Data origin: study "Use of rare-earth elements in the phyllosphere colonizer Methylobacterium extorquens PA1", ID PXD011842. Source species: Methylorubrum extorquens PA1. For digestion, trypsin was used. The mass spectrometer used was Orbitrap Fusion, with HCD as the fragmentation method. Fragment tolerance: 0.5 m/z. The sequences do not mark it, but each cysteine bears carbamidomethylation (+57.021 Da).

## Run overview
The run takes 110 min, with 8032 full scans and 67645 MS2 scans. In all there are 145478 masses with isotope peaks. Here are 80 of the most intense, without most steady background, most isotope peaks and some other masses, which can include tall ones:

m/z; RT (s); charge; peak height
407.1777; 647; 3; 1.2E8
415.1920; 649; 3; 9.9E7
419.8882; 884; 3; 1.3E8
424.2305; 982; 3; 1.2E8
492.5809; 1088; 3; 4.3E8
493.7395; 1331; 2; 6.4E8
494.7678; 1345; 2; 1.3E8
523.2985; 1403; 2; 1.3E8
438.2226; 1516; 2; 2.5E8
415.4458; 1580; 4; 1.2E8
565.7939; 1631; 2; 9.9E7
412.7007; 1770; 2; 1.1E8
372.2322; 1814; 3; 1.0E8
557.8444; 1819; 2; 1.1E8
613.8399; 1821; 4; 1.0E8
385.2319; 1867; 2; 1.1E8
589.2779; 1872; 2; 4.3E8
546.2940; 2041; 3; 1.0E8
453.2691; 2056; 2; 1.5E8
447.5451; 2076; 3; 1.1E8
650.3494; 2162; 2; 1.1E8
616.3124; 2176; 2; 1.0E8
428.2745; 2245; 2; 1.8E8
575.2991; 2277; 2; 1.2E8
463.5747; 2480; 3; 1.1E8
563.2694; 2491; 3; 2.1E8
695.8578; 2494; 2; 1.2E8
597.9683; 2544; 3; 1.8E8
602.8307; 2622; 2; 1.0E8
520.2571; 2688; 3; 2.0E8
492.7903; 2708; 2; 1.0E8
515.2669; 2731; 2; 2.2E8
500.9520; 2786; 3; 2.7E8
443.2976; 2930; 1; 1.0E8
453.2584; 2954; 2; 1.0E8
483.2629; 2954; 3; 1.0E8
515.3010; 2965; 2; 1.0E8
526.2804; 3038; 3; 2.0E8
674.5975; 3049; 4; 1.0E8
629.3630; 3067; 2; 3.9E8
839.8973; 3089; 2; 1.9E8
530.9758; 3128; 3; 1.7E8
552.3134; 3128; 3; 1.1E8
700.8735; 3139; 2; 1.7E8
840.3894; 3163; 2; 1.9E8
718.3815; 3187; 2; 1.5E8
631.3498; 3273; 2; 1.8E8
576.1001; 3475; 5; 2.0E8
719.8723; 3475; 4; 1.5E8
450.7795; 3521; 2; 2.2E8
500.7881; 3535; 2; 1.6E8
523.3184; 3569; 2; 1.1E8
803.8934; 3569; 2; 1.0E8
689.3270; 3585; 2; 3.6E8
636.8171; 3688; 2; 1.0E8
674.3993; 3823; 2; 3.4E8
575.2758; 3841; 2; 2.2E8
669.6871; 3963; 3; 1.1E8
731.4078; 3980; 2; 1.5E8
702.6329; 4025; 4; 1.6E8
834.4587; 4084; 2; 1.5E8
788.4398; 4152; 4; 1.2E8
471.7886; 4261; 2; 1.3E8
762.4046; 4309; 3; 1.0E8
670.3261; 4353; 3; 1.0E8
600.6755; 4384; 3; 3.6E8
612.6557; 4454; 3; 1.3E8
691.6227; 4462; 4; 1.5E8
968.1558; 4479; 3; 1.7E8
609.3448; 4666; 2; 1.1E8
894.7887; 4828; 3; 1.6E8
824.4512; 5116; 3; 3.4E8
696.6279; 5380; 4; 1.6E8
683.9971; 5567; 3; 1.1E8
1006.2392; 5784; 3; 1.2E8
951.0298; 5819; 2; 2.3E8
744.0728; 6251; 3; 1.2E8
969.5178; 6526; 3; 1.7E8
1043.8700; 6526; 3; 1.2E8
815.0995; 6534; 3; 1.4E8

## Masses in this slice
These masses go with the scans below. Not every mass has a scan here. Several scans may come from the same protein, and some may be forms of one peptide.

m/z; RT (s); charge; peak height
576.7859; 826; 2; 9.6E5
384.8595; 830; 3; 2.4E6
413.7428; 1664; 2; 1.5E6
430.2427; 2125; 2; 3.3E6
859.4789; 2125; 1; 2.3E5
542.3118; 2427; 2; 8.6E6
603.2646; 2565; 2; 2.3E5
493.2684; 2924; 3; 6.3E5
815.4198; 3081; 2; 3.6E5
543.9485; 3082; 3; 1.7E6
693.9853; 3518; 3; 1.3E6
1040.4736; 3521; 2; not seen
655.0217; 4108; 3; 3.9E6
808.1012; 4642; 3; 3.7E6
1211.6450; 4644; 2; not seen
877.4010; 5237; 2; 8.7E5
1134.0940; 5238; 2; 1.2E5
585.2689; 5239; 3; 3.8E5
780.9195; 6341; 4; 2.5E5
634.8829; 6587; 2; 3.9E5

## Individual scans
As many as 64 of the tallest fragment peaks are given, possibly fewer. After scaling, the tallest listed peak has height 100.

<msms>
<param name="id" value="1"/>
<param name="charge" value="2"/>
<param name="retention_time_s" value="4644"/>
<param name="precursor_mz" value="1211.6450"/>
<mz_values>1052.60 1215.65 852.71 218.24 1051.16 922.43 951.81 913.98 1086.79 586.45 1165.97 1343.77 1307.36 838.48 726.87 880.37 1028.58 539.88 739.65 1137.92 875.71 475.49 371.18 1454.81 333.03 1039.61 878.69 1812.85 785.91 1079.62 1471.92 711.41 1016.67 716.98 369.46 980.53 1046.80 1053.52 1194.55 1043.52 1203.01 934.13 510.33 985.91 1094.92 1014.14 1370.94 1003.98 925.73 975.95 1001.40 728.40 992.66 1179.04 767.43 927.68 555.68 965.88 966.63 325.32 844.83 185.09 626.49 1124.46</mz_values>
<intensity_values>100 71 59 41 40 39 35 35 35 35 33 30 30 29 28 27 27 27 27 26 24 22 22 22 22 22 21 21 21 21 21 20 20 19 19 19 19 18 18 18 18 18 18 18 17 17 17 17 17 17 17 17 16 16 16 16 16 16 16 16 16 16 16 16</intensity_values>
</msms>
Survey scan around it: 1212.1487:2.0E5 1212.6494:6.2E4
Matched peaks:
218.24	y2+ +AK
475.49	y5+ +AAD
767.43	y7+ +EY
1052.60	y10+ +PTS
1215.65	y11+ +Y
1343.77	y12+ +K
1471.92	y13+ +Q
785.91	y14++ +V
1812.85	y16+ +EL
185.09	b2+ +AL
369.46	b4+ +IA
739.65	b7+ +LQE
852.71	b8+ +L
951.81	b9+ +V
1079.62	b10+ +Q
1370.94	b12+ +KY
1454.81	y13-NH3+
711.41	a7+
1203.01	parent-H2O++
1053.52	y10+ M+1
First choice: ALIALQELVQKYPTSEYAADAK 0.99

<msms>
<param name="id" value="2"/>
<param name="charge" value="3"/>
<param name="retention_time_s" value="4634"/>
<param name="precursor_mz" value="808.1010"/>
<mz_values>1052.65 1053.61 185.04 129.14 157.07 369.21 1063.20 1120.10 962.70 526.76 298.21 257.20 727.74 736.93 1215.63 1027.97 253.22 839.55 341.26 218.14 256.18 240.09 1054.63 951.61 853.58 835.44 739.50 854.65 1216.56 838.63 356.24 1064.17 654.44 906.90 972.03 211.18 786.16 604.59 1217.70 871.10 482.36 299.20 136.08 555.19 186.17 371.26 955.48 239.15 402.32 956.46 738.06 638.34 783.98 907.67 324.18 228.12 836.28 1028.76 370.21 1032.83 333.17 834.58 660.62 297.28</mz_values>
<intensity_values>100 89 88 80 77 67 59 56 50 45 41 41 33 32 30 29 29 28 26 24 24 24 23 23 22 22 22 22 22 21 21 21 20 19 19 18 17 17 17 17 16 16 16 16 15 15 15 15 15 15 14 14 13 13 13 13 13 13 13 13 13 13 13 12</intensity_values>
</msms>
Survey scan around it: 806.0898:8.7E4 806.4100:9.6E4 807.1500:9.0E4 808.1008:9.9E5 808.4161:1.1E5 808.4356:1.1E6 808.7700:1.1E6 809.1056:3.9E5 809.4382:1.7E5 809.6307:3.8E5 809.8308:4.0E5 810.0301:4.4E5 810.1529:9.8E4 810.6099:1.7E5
Same neutral mass as scan 1, at another charge and at about the same time. Shared peaks include that scan's b2+, b4+, b7+, b9+, y2+, y10+, y11+ and y14++.
Matched peaks:
218.14	y2+ +AK
333.17	y3+ +D
638.34	y6+ +YAA
955.48	y9+ +TSE
1052.65	y10+ +P
526.76	y10++
1215.63	y11+ +Y
786.16	y14++ +VQK
906.90	y16++ +EL
1063.20	y19++ +ALQ
185.04	b2+ +AL
298.21	b3+ +I
369.21	b4+ +A
482.36	b5+ +L
739.50	b7+ +QE
951.61	b9+ +LV
604.59	b11++ +QK
129.14	y1-H2O+
157.07	a2+
341.26	a4+
136.08	Y immonium
370.21	b4+ M+1
1216.56	y11+ M+1
First choice: ALIALQELVQKYPTSEYAADAK 0.99

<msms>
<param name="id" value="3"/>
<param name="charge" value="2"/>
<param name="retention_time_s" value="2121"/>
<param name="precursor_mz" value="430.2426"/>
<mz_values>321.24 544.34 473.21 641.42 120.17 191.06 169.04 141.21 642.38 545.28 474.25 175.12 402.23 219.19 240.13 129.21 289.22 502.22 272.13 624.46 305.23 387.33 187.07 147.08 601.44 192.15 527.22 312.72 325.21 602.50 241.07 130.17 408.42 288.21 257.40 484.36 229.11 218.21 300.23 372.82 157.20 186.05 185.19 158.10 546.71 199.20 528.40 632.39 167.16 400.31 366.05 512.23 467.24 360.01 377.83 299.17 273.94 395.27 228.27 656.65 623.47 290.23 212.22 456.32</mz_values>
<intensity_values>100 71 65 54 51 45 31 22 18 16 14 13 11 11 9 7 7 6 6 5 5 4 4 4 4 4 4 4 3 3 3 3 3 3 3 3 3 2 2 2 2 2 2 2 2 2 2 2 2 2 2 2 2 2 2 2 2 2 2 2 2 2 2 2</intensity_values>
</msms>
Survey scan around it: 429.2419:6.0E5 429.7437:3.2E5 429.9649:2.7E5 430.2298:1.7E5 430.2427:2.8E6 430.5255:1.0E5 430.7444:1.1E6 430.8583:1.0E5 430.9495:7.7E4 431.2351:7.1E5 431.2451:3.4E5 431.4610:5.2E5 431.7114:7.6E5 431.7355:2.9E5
Matched peaks:
175.12	y1+ +R
289.22	y2+ +N
402.23	y3+ +I
473.21	y4+ +A
544.34	y5+ +A
641.42	y6+ +P
321.24	y6++
219.19	b2+ +AF
387.33	b4+ +PA
272.13	y2-NH3+
191.06	a2+
288.21	a3+
120.17	F immonium
474.25	y4+ M+1
545.28	y5+ M+1
642.38	y6+ M+1
First choice: AFPAAINR 0.99

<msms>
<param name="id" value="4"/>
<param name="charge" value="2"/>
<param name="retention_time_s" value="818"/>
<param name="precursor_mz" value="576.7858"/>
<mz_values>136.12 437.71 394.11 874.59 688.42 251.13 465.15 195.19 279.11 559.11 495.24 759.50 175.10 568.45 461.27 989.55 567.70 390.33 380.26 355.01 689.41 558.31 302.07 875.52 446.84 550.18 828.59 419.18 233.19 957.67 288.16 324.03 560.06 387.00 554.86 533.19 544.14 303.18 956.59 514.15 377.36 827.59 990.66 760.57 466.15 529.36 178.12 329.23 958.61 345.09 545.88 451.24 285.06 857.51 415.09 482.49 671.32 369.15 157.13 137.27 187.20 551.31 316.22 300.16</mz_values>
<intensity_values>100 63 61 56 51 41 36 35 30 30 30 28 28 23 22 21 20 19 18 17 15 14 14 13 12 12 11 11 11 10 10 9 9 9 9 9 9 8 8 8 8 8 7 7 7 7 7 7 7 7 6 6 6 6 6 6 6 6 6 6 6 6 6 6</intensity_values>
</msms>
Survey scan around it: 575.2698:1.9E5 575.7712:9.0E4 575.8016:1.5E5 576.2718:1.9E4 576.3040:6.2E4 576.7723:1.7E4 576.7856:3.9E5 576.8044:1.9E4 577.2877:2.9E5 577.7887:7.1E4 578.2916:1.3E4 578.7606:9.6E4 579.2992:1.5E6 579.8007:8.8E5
Matched peaks:
175.10	y1+ +R
303.18	y2+ +K
390.33	y3+ +S
461.27	y4+ +A
288.16	y5++ +N
688.42	y6+ +I
759.50	y7+ +A
380.26	y7++
874.59	y8+ +D
437.71	y8++
989.55	y9+ +D
495.24	y9++
279.11	b2+ +YD
394.11	b3+ +D
465.15	b4+ +A
157.13	y1-H2O+
558.31	y5-NH3+
671.32	y6-NH3+
857.51	y8-NH3+
251.13	a2+
567.70	parent-H2O++
466.15	b4+ M+1
689.41	y6+ M+1
760.57	y7+ M+1
875.52	y8+ M+1
990.66	y9+ M+1
First choice: YDDAINASKR 0.99

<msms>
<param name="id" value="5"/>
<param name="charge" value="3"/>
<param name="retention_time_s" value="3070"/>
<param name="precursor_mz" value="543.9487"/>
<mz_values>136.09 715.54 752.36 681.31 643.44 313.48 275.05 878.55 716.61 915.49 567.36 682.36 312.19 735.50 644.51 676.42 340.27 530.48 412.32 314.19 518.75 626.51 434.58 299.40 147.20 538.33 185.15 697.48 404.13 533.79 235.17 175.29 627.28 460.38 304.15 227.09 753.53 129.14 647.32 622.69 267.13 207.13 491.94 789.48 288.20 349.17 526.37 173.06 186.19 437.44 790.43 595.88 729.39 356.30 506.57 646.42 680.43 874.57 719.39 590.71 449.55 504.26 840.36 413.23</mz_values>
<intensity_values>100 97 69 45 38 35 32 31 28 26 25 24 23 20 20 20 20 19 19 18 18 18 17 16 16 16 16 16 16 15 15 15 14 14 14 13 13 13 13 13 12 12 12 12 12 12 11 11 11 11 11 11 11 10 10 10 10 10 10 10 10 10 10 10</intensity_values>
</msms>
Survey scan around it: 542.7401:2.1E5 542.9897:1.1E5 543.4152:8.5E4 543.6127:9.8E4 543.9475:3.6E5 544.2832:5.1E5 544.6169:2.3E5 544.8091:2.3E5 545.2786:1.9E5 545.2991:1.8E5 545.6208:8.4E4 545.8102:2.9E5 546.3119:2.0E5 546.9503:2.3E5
Matched peaks:
147.20	y1+ +K
275.05	y3+ +GA
404.13	y4+ +E
567.36	y5+ +Y
681.31	y6+ +N
752.36	y7+ +A
915.49	y8+ +Y
299.40	b3+ +KGL
412.32	b4+ +L
715.54	b7+ +MTA
878.55	b8+ +Y
526.37	b5-NH3+
626.51	b6-H2O+
538.33	parent-H2O+++
136.09	Y immonium
682.36	y6+ M+1
716.61	b7+ M+1
753.53	y7+ M+1
First choice: KGLLMTAYANYEGAK 0.99

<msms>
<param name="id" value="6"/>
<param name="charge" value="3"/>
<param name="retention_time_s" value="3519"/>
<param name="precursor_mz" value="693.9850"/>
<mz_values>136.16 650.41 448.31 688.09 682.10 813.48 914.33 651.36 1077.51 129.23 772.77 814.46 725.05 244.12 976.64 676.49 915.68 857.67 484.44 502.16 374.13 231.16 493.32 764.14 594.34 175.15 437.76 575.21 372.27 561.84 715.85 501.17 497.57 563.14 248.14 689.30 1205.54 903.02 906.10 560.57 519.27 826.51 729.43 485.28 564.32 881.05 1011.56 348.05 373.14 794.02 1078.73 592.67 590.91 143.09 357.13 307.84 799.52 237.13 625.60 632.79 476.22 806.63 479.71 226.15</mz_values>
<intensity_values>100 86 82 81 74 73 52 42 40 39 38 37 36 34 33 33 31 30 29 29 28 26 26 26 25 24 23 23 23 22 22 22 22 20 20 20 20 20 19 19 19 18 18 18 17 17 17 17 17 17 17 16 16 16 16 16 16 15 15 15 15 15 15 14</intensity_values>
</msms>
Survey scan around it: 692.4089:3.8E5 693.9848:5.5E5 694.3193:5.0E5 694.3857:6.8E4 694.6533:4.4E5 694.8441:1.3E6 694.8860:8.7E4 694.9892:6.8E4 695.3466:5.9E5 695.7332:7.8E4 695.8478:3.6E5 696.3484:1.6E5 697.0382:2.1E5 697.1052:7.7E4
Matched peaks:
175.15	y1+ +R
448.31	y3+ +WS
563.14	y4+ +D
650.41	y5+ +S
813.48	y6+ +Y
914.33	y7+ +T
1077.51	y8+ +Y
1205.54	y9+ +Q
725.05	y11++ +DK
903.02	y14++ +DQL
976.64	y15++ +F
519.27	b4+
729.43	b6-H2O+
493.32	b8-H2O++
625.60	b10-H2O++
248.14	a2+
502.16	b8++ or b4-NH3+
715.85	b11++ or y11-H2O++
688.09	parent-H2O+++
136.16	Y immonium
651.36	y5+ M+1
814.46	y6+ M+1
First choice: QFDQLDKQYTYSDWSR 0.99

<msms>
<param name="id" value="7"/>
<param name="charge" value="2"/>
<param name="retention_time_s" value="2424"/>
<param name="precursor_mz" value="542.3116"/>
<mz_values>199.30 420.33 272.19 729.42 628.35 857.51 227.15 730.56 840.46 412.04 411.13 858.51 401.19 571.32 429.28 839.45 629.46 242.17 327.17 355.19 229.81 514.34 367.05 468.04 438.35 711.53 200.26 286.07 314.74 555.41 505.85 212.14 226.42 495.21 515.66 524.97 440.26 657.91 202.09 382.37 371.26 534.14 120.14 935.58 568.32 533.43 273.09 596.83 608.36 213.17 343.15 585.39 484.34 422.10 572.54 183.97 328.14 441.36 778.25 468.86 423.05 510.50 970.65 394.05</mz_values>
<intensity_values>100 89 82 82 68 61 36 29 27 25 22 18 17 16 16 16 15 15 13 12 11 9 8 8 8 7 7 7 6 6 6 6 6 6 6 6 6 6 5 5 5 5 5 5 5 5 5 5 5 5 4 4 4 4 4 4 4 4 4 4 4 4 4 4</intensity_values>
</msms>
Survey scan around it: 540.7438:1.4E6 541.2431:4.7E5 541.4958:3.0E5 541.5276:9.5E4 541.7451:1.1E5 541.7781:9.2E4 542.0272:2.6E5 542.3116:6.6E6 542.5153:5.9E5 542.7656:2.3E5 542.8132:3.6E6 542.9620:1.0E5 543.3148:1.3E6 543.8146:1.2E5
Matched peaks:
272.19	y2+ +PR
401.19	y3+ +E
514.34	y4+ +L
571.32	y5+ +G
628.35	y6+ +G
314.74	y6++
729.42	y7+ +T
857.51	y8+ +Q
429.28	y8++
970.65	y9+ +L
227.15	b2+ +LL
355.19	b3+ +Q
839.45	y8-H2O+
840.46	y8-NH3+
420.33	y8-H2O++
438.35	b4-H2O+
495.21	b5-H2O+
199.30	a2+
327.17	a3+
533.43	parent-H2O++
629.46	y6+ M+1
730.56	y7+ M+1
858.51	y8+ M+1
First choice: LLQTGGLEPR 0.99

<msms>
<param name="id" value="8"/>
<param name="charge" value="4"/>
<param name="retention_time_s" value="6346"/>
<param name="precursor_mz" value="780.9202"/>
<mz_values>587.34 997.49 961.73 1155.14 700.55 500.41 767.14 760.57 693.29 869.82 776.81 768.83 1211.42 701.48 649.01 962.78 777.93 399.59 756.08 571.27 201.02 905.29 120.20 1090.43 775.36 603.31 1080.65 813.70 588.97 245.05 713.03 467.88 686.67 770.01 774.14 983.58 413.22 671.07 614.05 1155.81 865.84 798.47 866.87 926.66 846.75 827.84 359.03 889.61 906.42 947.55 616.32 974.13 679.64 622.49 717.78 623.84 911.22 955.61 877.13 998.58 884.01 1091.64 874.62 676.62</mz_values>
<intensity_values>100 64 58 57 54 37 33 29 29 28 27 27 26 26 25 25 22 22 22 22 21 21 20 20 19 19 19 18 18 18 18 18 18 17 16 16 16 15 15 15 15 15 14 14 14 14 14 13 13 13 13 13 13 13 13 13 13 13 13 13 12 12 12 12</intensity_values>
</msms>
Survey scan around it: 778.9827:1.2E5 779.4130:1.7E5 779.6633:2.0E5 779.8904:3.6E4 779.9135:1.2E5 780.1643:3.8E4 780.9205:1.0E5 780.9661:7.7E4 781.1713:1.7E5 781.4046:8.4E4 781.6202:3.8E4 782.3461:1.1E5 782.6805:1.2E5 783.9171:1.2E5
Matched peaks:
500.41	y4+
587.34	y5+ +S
700.55	y6+ +L
813.70	y7+ +L
775.36	y21+++
798.47	b8+
869.82	b16++
905.29	b17++ +A
961.73	b18++ +L
997.49	b19++ +A
1090.43	b21++ +EG
1211.42	b23++ +EL
776.81	parent-H2O++++
701.48	y6+ M+1
First choice: RLDAVGDAILDVDDRLALAEGELLSPLDR 0.99

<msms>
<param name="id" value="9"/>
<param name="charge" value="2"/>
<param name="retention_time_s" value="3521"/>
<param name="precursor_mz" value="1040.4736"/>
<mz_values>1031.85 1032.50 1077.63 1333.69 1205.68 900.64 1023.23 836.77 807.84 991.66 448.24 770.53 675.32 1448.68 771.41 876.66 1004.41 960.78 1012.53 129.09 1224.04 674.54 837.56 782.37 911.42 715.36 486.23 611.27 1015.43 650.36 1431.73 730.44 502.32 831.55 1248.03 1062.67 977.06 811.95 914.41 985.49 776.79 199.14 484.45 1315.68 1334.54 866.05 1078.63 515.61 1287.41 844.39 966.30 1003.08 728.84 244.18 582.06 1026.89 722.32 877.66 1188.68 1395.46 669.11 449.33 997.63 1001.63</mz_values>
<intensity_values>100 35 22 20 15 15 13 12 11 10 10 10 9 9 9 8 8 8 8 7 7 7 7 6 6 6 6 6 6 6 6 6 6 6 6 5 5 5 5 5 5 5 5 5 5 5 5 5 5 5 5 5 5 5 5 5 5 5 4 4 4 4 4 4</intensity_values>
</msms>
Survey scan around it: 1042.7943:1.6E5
Same neutral mass as scan 6, at another charge and at about the same time. Recurring here: that scan's y3+, y5+, y7+, y8+ and y9+.
Matched peaks:
448.24	y3+ +WSR
650.36	y5+ +SD
914.41	y7+ +TY
1077.63	y8+ +Y
1205.68	y9+ +Q
1333.69	y10+ +K
1448.68	y11+ +D
244.18	y2-H2O+
1188.68	y9-NH3+
1315.68	y10-H2O+
1431.73	y11-NH3+
836.77	y13-H2O++
502.32	b4-NH3+
730.44	b6-NH3+
985.49	b8-H2O+
1031.85	parent-H2O++
1078.63	y8+ M+1
1334.54	y10+ M+1
First choice: QFDQLDKQYTYSDWSR 0.90

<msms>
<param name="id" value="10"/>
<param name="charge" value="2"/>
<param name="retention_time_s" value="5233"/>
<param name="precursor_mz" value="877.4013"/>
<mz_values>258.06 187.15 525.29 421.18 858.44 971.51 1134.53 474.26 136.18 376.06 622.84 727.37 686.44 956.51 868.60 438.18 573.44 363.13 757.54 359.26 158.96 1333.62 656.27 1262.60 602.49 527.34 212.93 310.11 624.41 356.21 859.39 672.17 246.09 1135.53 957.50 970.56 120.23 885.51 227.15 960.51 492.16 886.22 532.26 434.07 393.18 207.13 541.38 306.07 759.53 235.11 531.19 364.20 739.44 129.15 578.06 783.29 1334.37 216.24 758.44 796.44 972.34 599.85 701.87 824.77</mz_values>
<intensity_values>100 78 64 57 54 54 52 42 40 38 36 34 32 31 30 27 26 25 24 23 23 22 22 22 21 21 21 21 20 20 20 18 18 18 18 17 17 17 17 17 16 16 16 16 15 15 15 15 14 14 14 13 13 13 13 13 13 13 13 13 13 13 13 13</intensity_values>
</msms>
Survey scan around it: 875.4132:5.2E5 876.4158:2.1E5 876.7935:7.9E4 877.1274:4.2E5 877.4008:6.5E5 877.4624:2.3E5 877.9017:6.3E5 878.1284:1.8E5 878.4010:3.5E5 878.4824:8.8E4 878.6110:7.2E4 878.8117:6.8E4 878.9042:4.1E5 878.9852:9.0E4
Matched peaks:
310.11	y2+ +YK
438.18	y3+ +Q
525.29	y4+ +S
656.27	y5+ +M
727.37	y6+ +A
858.44	y7+ +M
971.51	y8+ +L
1134.53	y9+ +Y
1262.60	y10+ +Q
1333.62	y11+ +A
187.15	b2+ +DA
258.06	b3+ +A
421.18	b4+ +Y
492.16	b5+ +A
783.29	b7+ +QY
129.15	y1-H2O+
474.26	b5-H2O+
393.18	a4+
868.60	parent-H2O++
136.18	Y immonium
859.39	y7+ M+1
972.34	y8+ M+1
1135.53	y9+ M+1
First choice: DAAYAQYLMAMSQYK 0.99

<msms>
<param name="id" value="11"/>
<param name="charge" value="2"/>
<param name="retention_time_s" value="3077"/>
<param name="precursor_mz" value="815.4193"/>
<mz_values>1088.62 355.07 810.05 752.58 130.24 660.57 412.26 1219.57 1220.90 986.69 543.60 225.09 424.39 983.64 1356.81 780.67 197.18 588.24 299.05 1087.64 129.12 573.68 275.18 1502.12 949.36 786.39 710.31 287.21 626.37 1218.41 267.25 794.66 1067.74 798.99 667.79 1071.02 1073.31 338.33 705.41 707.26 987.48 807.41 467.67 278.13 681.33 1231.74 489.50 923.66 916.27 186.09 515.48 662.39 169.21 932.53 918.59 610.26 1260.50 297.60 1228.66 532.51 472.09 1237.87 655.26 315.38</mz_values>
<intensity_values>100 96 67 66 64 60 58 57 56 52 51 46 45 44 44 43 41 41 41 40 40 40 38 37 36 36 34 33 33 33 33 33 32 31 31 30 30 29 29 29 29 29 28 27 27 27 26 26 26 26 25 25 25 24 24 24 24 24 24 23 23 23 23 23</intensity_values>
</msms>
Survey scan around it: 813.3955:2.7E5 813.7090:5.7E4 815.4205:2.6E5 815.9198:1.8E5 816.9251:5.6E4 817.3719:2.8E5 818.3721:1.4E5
Same neutral mass as scan 5, at another charge and at about the same time. Recurring here: that scan's b4+, y3+, y6+ and y7+.
Matched peaks:
275.18	y3+ +GAK
681.33	y6+ +NYE
752.58	y7+ +A
986.69	y9+ +AY
1087.64	y10+ +T
1218.41	y11+ +M
610.26	y11++
1502.12	y14+ +GLL
186.09	b2+ +KG
412.26	b4+ +LL
543.60	b5+ +M
532.51	b10++
707.26	b13++ +YEG
169.21	b2-NH3+
626.37	b6-H2O+
932.53	b9-NH3+
515.48	a5+
First choice: KGLLMTAYANYEGAK 0.99

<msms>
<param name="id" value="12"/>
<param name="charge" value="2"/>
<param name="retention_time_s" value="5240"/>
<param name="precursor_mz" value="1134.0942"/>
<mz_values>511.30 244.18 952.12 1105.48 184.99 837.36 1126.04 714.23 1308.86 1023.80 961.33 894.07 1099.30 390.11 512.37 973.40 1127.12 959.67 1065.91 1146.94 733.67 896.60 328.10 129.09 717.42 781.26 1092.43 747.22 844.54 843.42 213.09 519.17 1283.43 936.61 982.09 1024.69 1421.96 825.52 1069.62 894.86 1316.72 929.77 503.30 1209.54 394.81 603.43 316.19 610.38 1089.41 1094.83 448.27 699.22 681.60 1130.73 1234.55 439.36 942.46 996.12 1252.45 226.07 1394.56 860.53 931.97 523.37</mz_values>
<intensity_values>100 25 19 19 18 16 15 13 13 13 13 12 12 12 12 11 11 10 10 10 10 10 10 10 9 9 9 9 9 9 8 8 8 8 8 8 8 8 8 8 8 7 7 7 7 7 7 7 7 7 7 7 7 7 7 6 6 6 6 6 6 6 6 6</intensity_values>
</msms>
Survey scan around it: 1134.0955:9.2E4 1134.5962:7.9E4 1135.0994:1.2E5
Matched peaks:
244.18	y2+ +PK
511.30	y5+ +PVA
610.38	y6+ +V
681.60	y7+ +A
837.36	y9+ +GV
1023.80	y11+ +AD
1094.83	y12+ +A
1209.54	y13+ +D
1308.86	y14+ +V
1421.96	y15+ +I
213.09	b2+ +LV
328.10	b3+ +D
717.42	b6+ +EPY
959.67	b8+ +EI
129.09	y1-H2O+
226.07	y2-H2O+
503.30	y11-H2O++
439.36	b4-H2O+
699.22	b6-H2O+
942.46	b8-NH3+
184.99	a2+
512.37	y5+ M+1
1024.69	y11+ M+1
First choice: LVDEPYEIVDAADGVAVPVAPK 0.99

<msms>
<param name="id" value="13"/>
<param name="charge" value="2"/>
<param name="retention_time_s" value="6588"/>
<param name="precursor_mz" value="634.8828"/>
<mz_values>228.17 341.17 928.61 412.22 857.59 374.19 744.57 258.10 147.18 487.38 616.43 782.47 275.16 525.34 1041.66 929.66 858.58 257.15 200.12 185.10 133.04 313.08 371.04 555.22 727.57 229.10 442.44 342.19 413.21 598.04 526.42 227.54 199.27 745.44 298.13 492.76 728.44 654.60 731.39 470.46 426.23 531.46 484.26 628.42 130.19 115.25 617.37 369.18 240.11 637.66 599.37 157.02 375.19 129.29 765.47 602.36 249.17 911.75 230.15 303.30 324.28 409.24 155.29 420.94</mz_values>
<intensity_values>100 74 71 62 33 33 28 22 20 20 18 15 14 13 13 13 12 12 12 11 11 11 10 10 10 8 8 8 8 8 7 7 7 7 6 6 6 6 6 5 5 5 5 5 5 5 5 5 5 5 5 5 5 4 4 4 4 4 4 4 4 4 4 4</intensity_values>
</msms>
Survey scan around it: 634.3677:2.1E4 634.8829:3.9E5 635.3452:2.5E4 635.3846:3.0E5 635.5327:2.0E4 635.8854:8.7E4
Matched peaks:
147.18	y1+ +K
275.16	y2+ +Q
374.19	y3+ +V
487.38	y4+ +L
616.43	y5+ +E
744.57	y6+ +Q
857.59	y7+ +L
928.61	y8+ +A
1041.66	y9+ +I
228.17	b2+ +(+43.01)-AL
341.17	b3+ +I
412.22	b4+ +A
525.34	b5+ +L
782.47	b7+ +QE
130.19	y1-NH3+
257.15	y2-H2O+
258.10	y2-NH3+
599.37	y5-NH3+
765.47	b7-NH3+
200.12	a2+
375.19	y3+ M+1
413.21	b4+ M+1
617.37	y5+ M+1
745.44	y6+ M+1
858.58	y7+ M+1
929.66	y8+ M+1
First choice: (+43.01)-ALIALQELVQK 0.90

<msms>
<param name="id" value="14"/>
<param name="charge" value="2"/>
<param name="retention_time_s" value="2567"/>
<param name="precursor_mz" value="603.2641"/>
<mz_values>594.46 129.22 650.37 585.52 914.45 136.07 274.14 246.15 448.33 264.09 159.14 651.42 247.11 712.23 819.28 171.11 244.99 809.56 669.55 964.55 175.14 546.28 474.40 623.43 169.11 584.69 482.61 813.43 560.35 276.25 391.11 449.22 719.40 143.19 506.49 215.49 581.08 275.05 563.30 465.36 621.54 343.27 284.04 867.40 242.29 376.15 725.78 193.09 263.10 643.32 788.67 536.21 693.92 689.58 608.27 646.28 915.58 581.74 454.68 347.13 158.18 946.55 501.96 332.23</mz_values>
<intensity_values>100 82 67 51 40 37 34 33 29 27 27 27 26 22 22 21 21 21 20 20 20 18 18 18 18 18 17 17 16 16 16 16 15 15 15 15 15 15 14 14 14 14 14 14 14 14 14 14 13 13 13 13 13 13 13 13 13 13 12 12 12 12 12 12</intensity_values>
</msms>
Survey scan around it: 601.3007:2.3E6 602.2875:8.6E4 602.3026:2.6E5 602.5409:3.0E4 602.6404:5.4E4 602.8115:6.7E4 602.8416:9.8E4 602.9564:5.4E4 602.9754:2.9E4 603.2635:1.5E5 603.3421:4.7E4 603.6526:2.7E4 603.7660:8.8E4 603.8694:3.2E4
Against scan 9, the neutral mass is about 874.42 Da lighter. Recurring here: that scan's y3+, y5+ and y7+.
Matched peaks:
175.14	y1+ +R
448.33	y3+ +WS
563.30	y4+ +D
650.37	y5+ +S
813.43	y6+ +Y
914.45	y7+ +T
643.32	b5+
158.18	y1-NH3+
274.14	b2-H2O+
376.15	b3-NH3+
264.09	a2+
594.46	parent-H2O++
136.07	Y immonium
159.14	W immonium
651.42	y5+ M+1
915.58	y7+ M+1
First choice: QYTYSDWSR 0.99

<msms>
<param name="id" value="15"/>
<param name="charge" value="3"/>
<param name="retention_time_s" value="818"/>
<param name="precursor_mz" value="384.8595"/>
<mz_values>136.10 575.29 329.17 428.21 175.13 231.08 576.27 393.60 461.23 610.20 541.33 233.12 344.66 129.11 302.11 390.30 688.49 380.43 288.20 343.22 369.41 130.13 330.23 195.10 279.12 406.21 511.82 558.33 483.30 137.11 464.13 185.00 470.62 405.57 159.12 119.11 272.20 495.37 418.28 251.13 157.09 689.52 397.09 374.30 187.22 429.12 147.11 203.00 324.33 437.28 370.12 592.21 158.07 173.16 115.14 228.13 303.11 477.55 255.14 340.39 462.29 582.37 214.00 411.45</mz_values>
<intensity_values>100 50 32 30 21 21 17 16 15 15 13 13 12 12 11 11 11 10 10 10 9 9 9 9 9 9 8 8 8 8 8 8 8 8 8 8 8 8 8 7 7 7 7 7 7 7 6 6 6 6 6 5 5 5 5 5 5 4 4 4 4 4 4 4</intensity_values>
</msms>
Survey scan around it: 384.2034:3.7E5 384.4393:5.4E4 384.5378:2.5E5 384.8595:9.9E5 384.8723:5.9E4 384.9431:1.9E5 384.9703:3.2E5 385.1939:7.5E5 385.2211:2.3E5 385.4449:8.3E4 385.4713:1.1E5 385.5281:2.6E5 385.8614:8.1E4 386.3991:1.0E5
Same neutral mass as scan 4, at another charge and at about the same time. The peaks in common include scan 4's b2+, y1+, y3+, y4+, y5++, y6+, y7++ and y9++.
Matched peaks:
175.13	y1+ +R
390.30	y3+ +SK
461.23	y4+ +A
575.29	y5+ +N
288.20	y5++
688.49	y6+ +I
344.66	y6++
380.43	y7++ +A
495.37	y9++ +DD
279.12	b2+ +YD
157.09	y1-H2O+
558.33	y5-NH3+
251.13	a2+
136.10	Y immonium
462.29	y4+ M+1
576.27	y5+ M+1
First choice: YDDAINASKR 0.99

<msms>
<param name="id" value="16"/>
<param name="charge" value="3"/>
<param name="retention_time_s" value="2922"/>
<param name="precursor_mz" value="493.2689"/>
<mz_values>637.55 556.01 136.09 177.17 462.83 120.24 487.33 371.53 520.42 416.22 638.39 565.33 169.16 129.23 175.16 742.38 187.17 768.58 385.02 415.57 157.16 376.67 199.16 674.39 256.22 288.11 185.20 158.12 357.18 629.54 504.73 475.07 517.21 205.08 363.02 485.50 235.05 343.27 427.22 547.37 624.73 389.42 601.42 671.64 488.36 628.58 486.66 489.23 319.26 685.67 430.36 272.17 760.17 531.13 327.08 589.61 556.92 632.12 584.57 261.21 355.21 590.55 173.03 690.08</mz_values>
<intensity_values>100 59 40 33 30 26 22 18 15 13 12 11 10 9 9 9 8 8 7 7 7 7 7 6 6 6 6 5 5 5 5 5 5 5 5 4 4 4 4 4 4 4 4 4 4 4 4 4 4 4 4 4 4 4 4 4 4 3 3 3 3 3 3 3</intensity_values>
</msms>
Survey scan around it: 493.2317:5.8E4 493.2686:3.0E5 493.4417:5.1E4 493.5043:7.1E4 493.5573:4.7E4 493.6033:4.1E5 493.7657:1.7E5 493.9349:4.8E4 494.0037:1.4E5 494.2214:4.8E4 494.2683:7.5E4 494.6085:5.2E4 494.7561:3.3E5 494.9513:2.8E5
Matched peaks:
175.16	y1+ +R
288.11	y2+ +I
416.22	y4+ +GA
487.33	y5+ +A
768.58	y8+ +PAL
462.83	y9++ +R
520.42	y10++ +D
556.01	y11++ +A
637.55	y12++ +Y
205.08	b2+ +GF
187.17	b2-H2O+
177.17	a2+
120.24	F immonium
136.09	Y immonium
488.36	y5+ M+1
First choice: GFYADRPALAGAIR 0.99

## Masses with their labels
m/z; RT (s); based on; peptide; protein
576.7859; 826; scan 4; YDDAINASKR; bamD
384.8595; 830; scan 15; YDDAINASKR; bamD
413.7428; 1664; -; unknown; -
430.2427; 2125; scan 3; AFPAAINR; bamD
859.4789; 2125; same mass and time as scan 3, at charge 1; AFPAAINR; bamD
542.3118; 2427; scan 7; LLQTGGLEPR; bamD
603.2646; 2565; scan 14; QYTYSDWSR; bamD
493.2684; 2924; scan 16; GFYADRPALAGAIR; TIGR01620 family protein (A0A1S1P4L3)
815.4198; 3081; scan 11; KGLLMTAYANYEGAK; bamD
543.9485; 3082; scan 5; KGLLMTAYANYEGAK; bamD
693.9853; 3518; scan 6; QFDQLDKQYTYSDWSR; bamD
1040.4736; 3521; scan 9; QFDQLDKQYTYSDWSR; bamD
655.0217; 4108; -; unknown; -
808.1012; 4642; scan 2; ALIALQELVQKYPTSEYAADAK; bamD
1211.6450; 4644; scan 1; ALIALQELVQKYPTSEYAADAK; bamD
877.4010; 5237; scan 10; DAAYAQYLMAMSQYK; bamD
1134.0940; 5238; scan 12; LVDEPYEIVDAADGVAVPVAPK; TIGR01620 family protein (A0A1S1P4L3)
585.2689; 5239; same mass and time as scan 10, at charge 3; DAAYAQYLMAMSQYK; bamD
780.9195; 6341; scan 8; RLDAVGDAILDVDDRLALAEGELLSPLDR; TIGR01620 family protein (A0A1S1P4L3)
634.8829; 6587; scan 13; (+43.01)-ALIALQELVQK; bamD

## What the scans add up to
- Scans 1, 2, 3, 4, 5, 6, 7, 9, 10, 11, 13, 14 and 15: 9 peptides of Outer membrane protein assembly factor BamD (bamD, B7KSD1, Methylorubrum extorquens). These scans cover residues 70-110, 120-134, 149-170, 196-203 and 260-269 of its 291 residues.
- Scans 8, 12 and 16: 3 peptides of TIGR01620 family protein (BK022_15180, A0A1S1P4L3, Methylorubrum extorquens). These scans cover residues 35-56 and 155-197 of its 340 residues.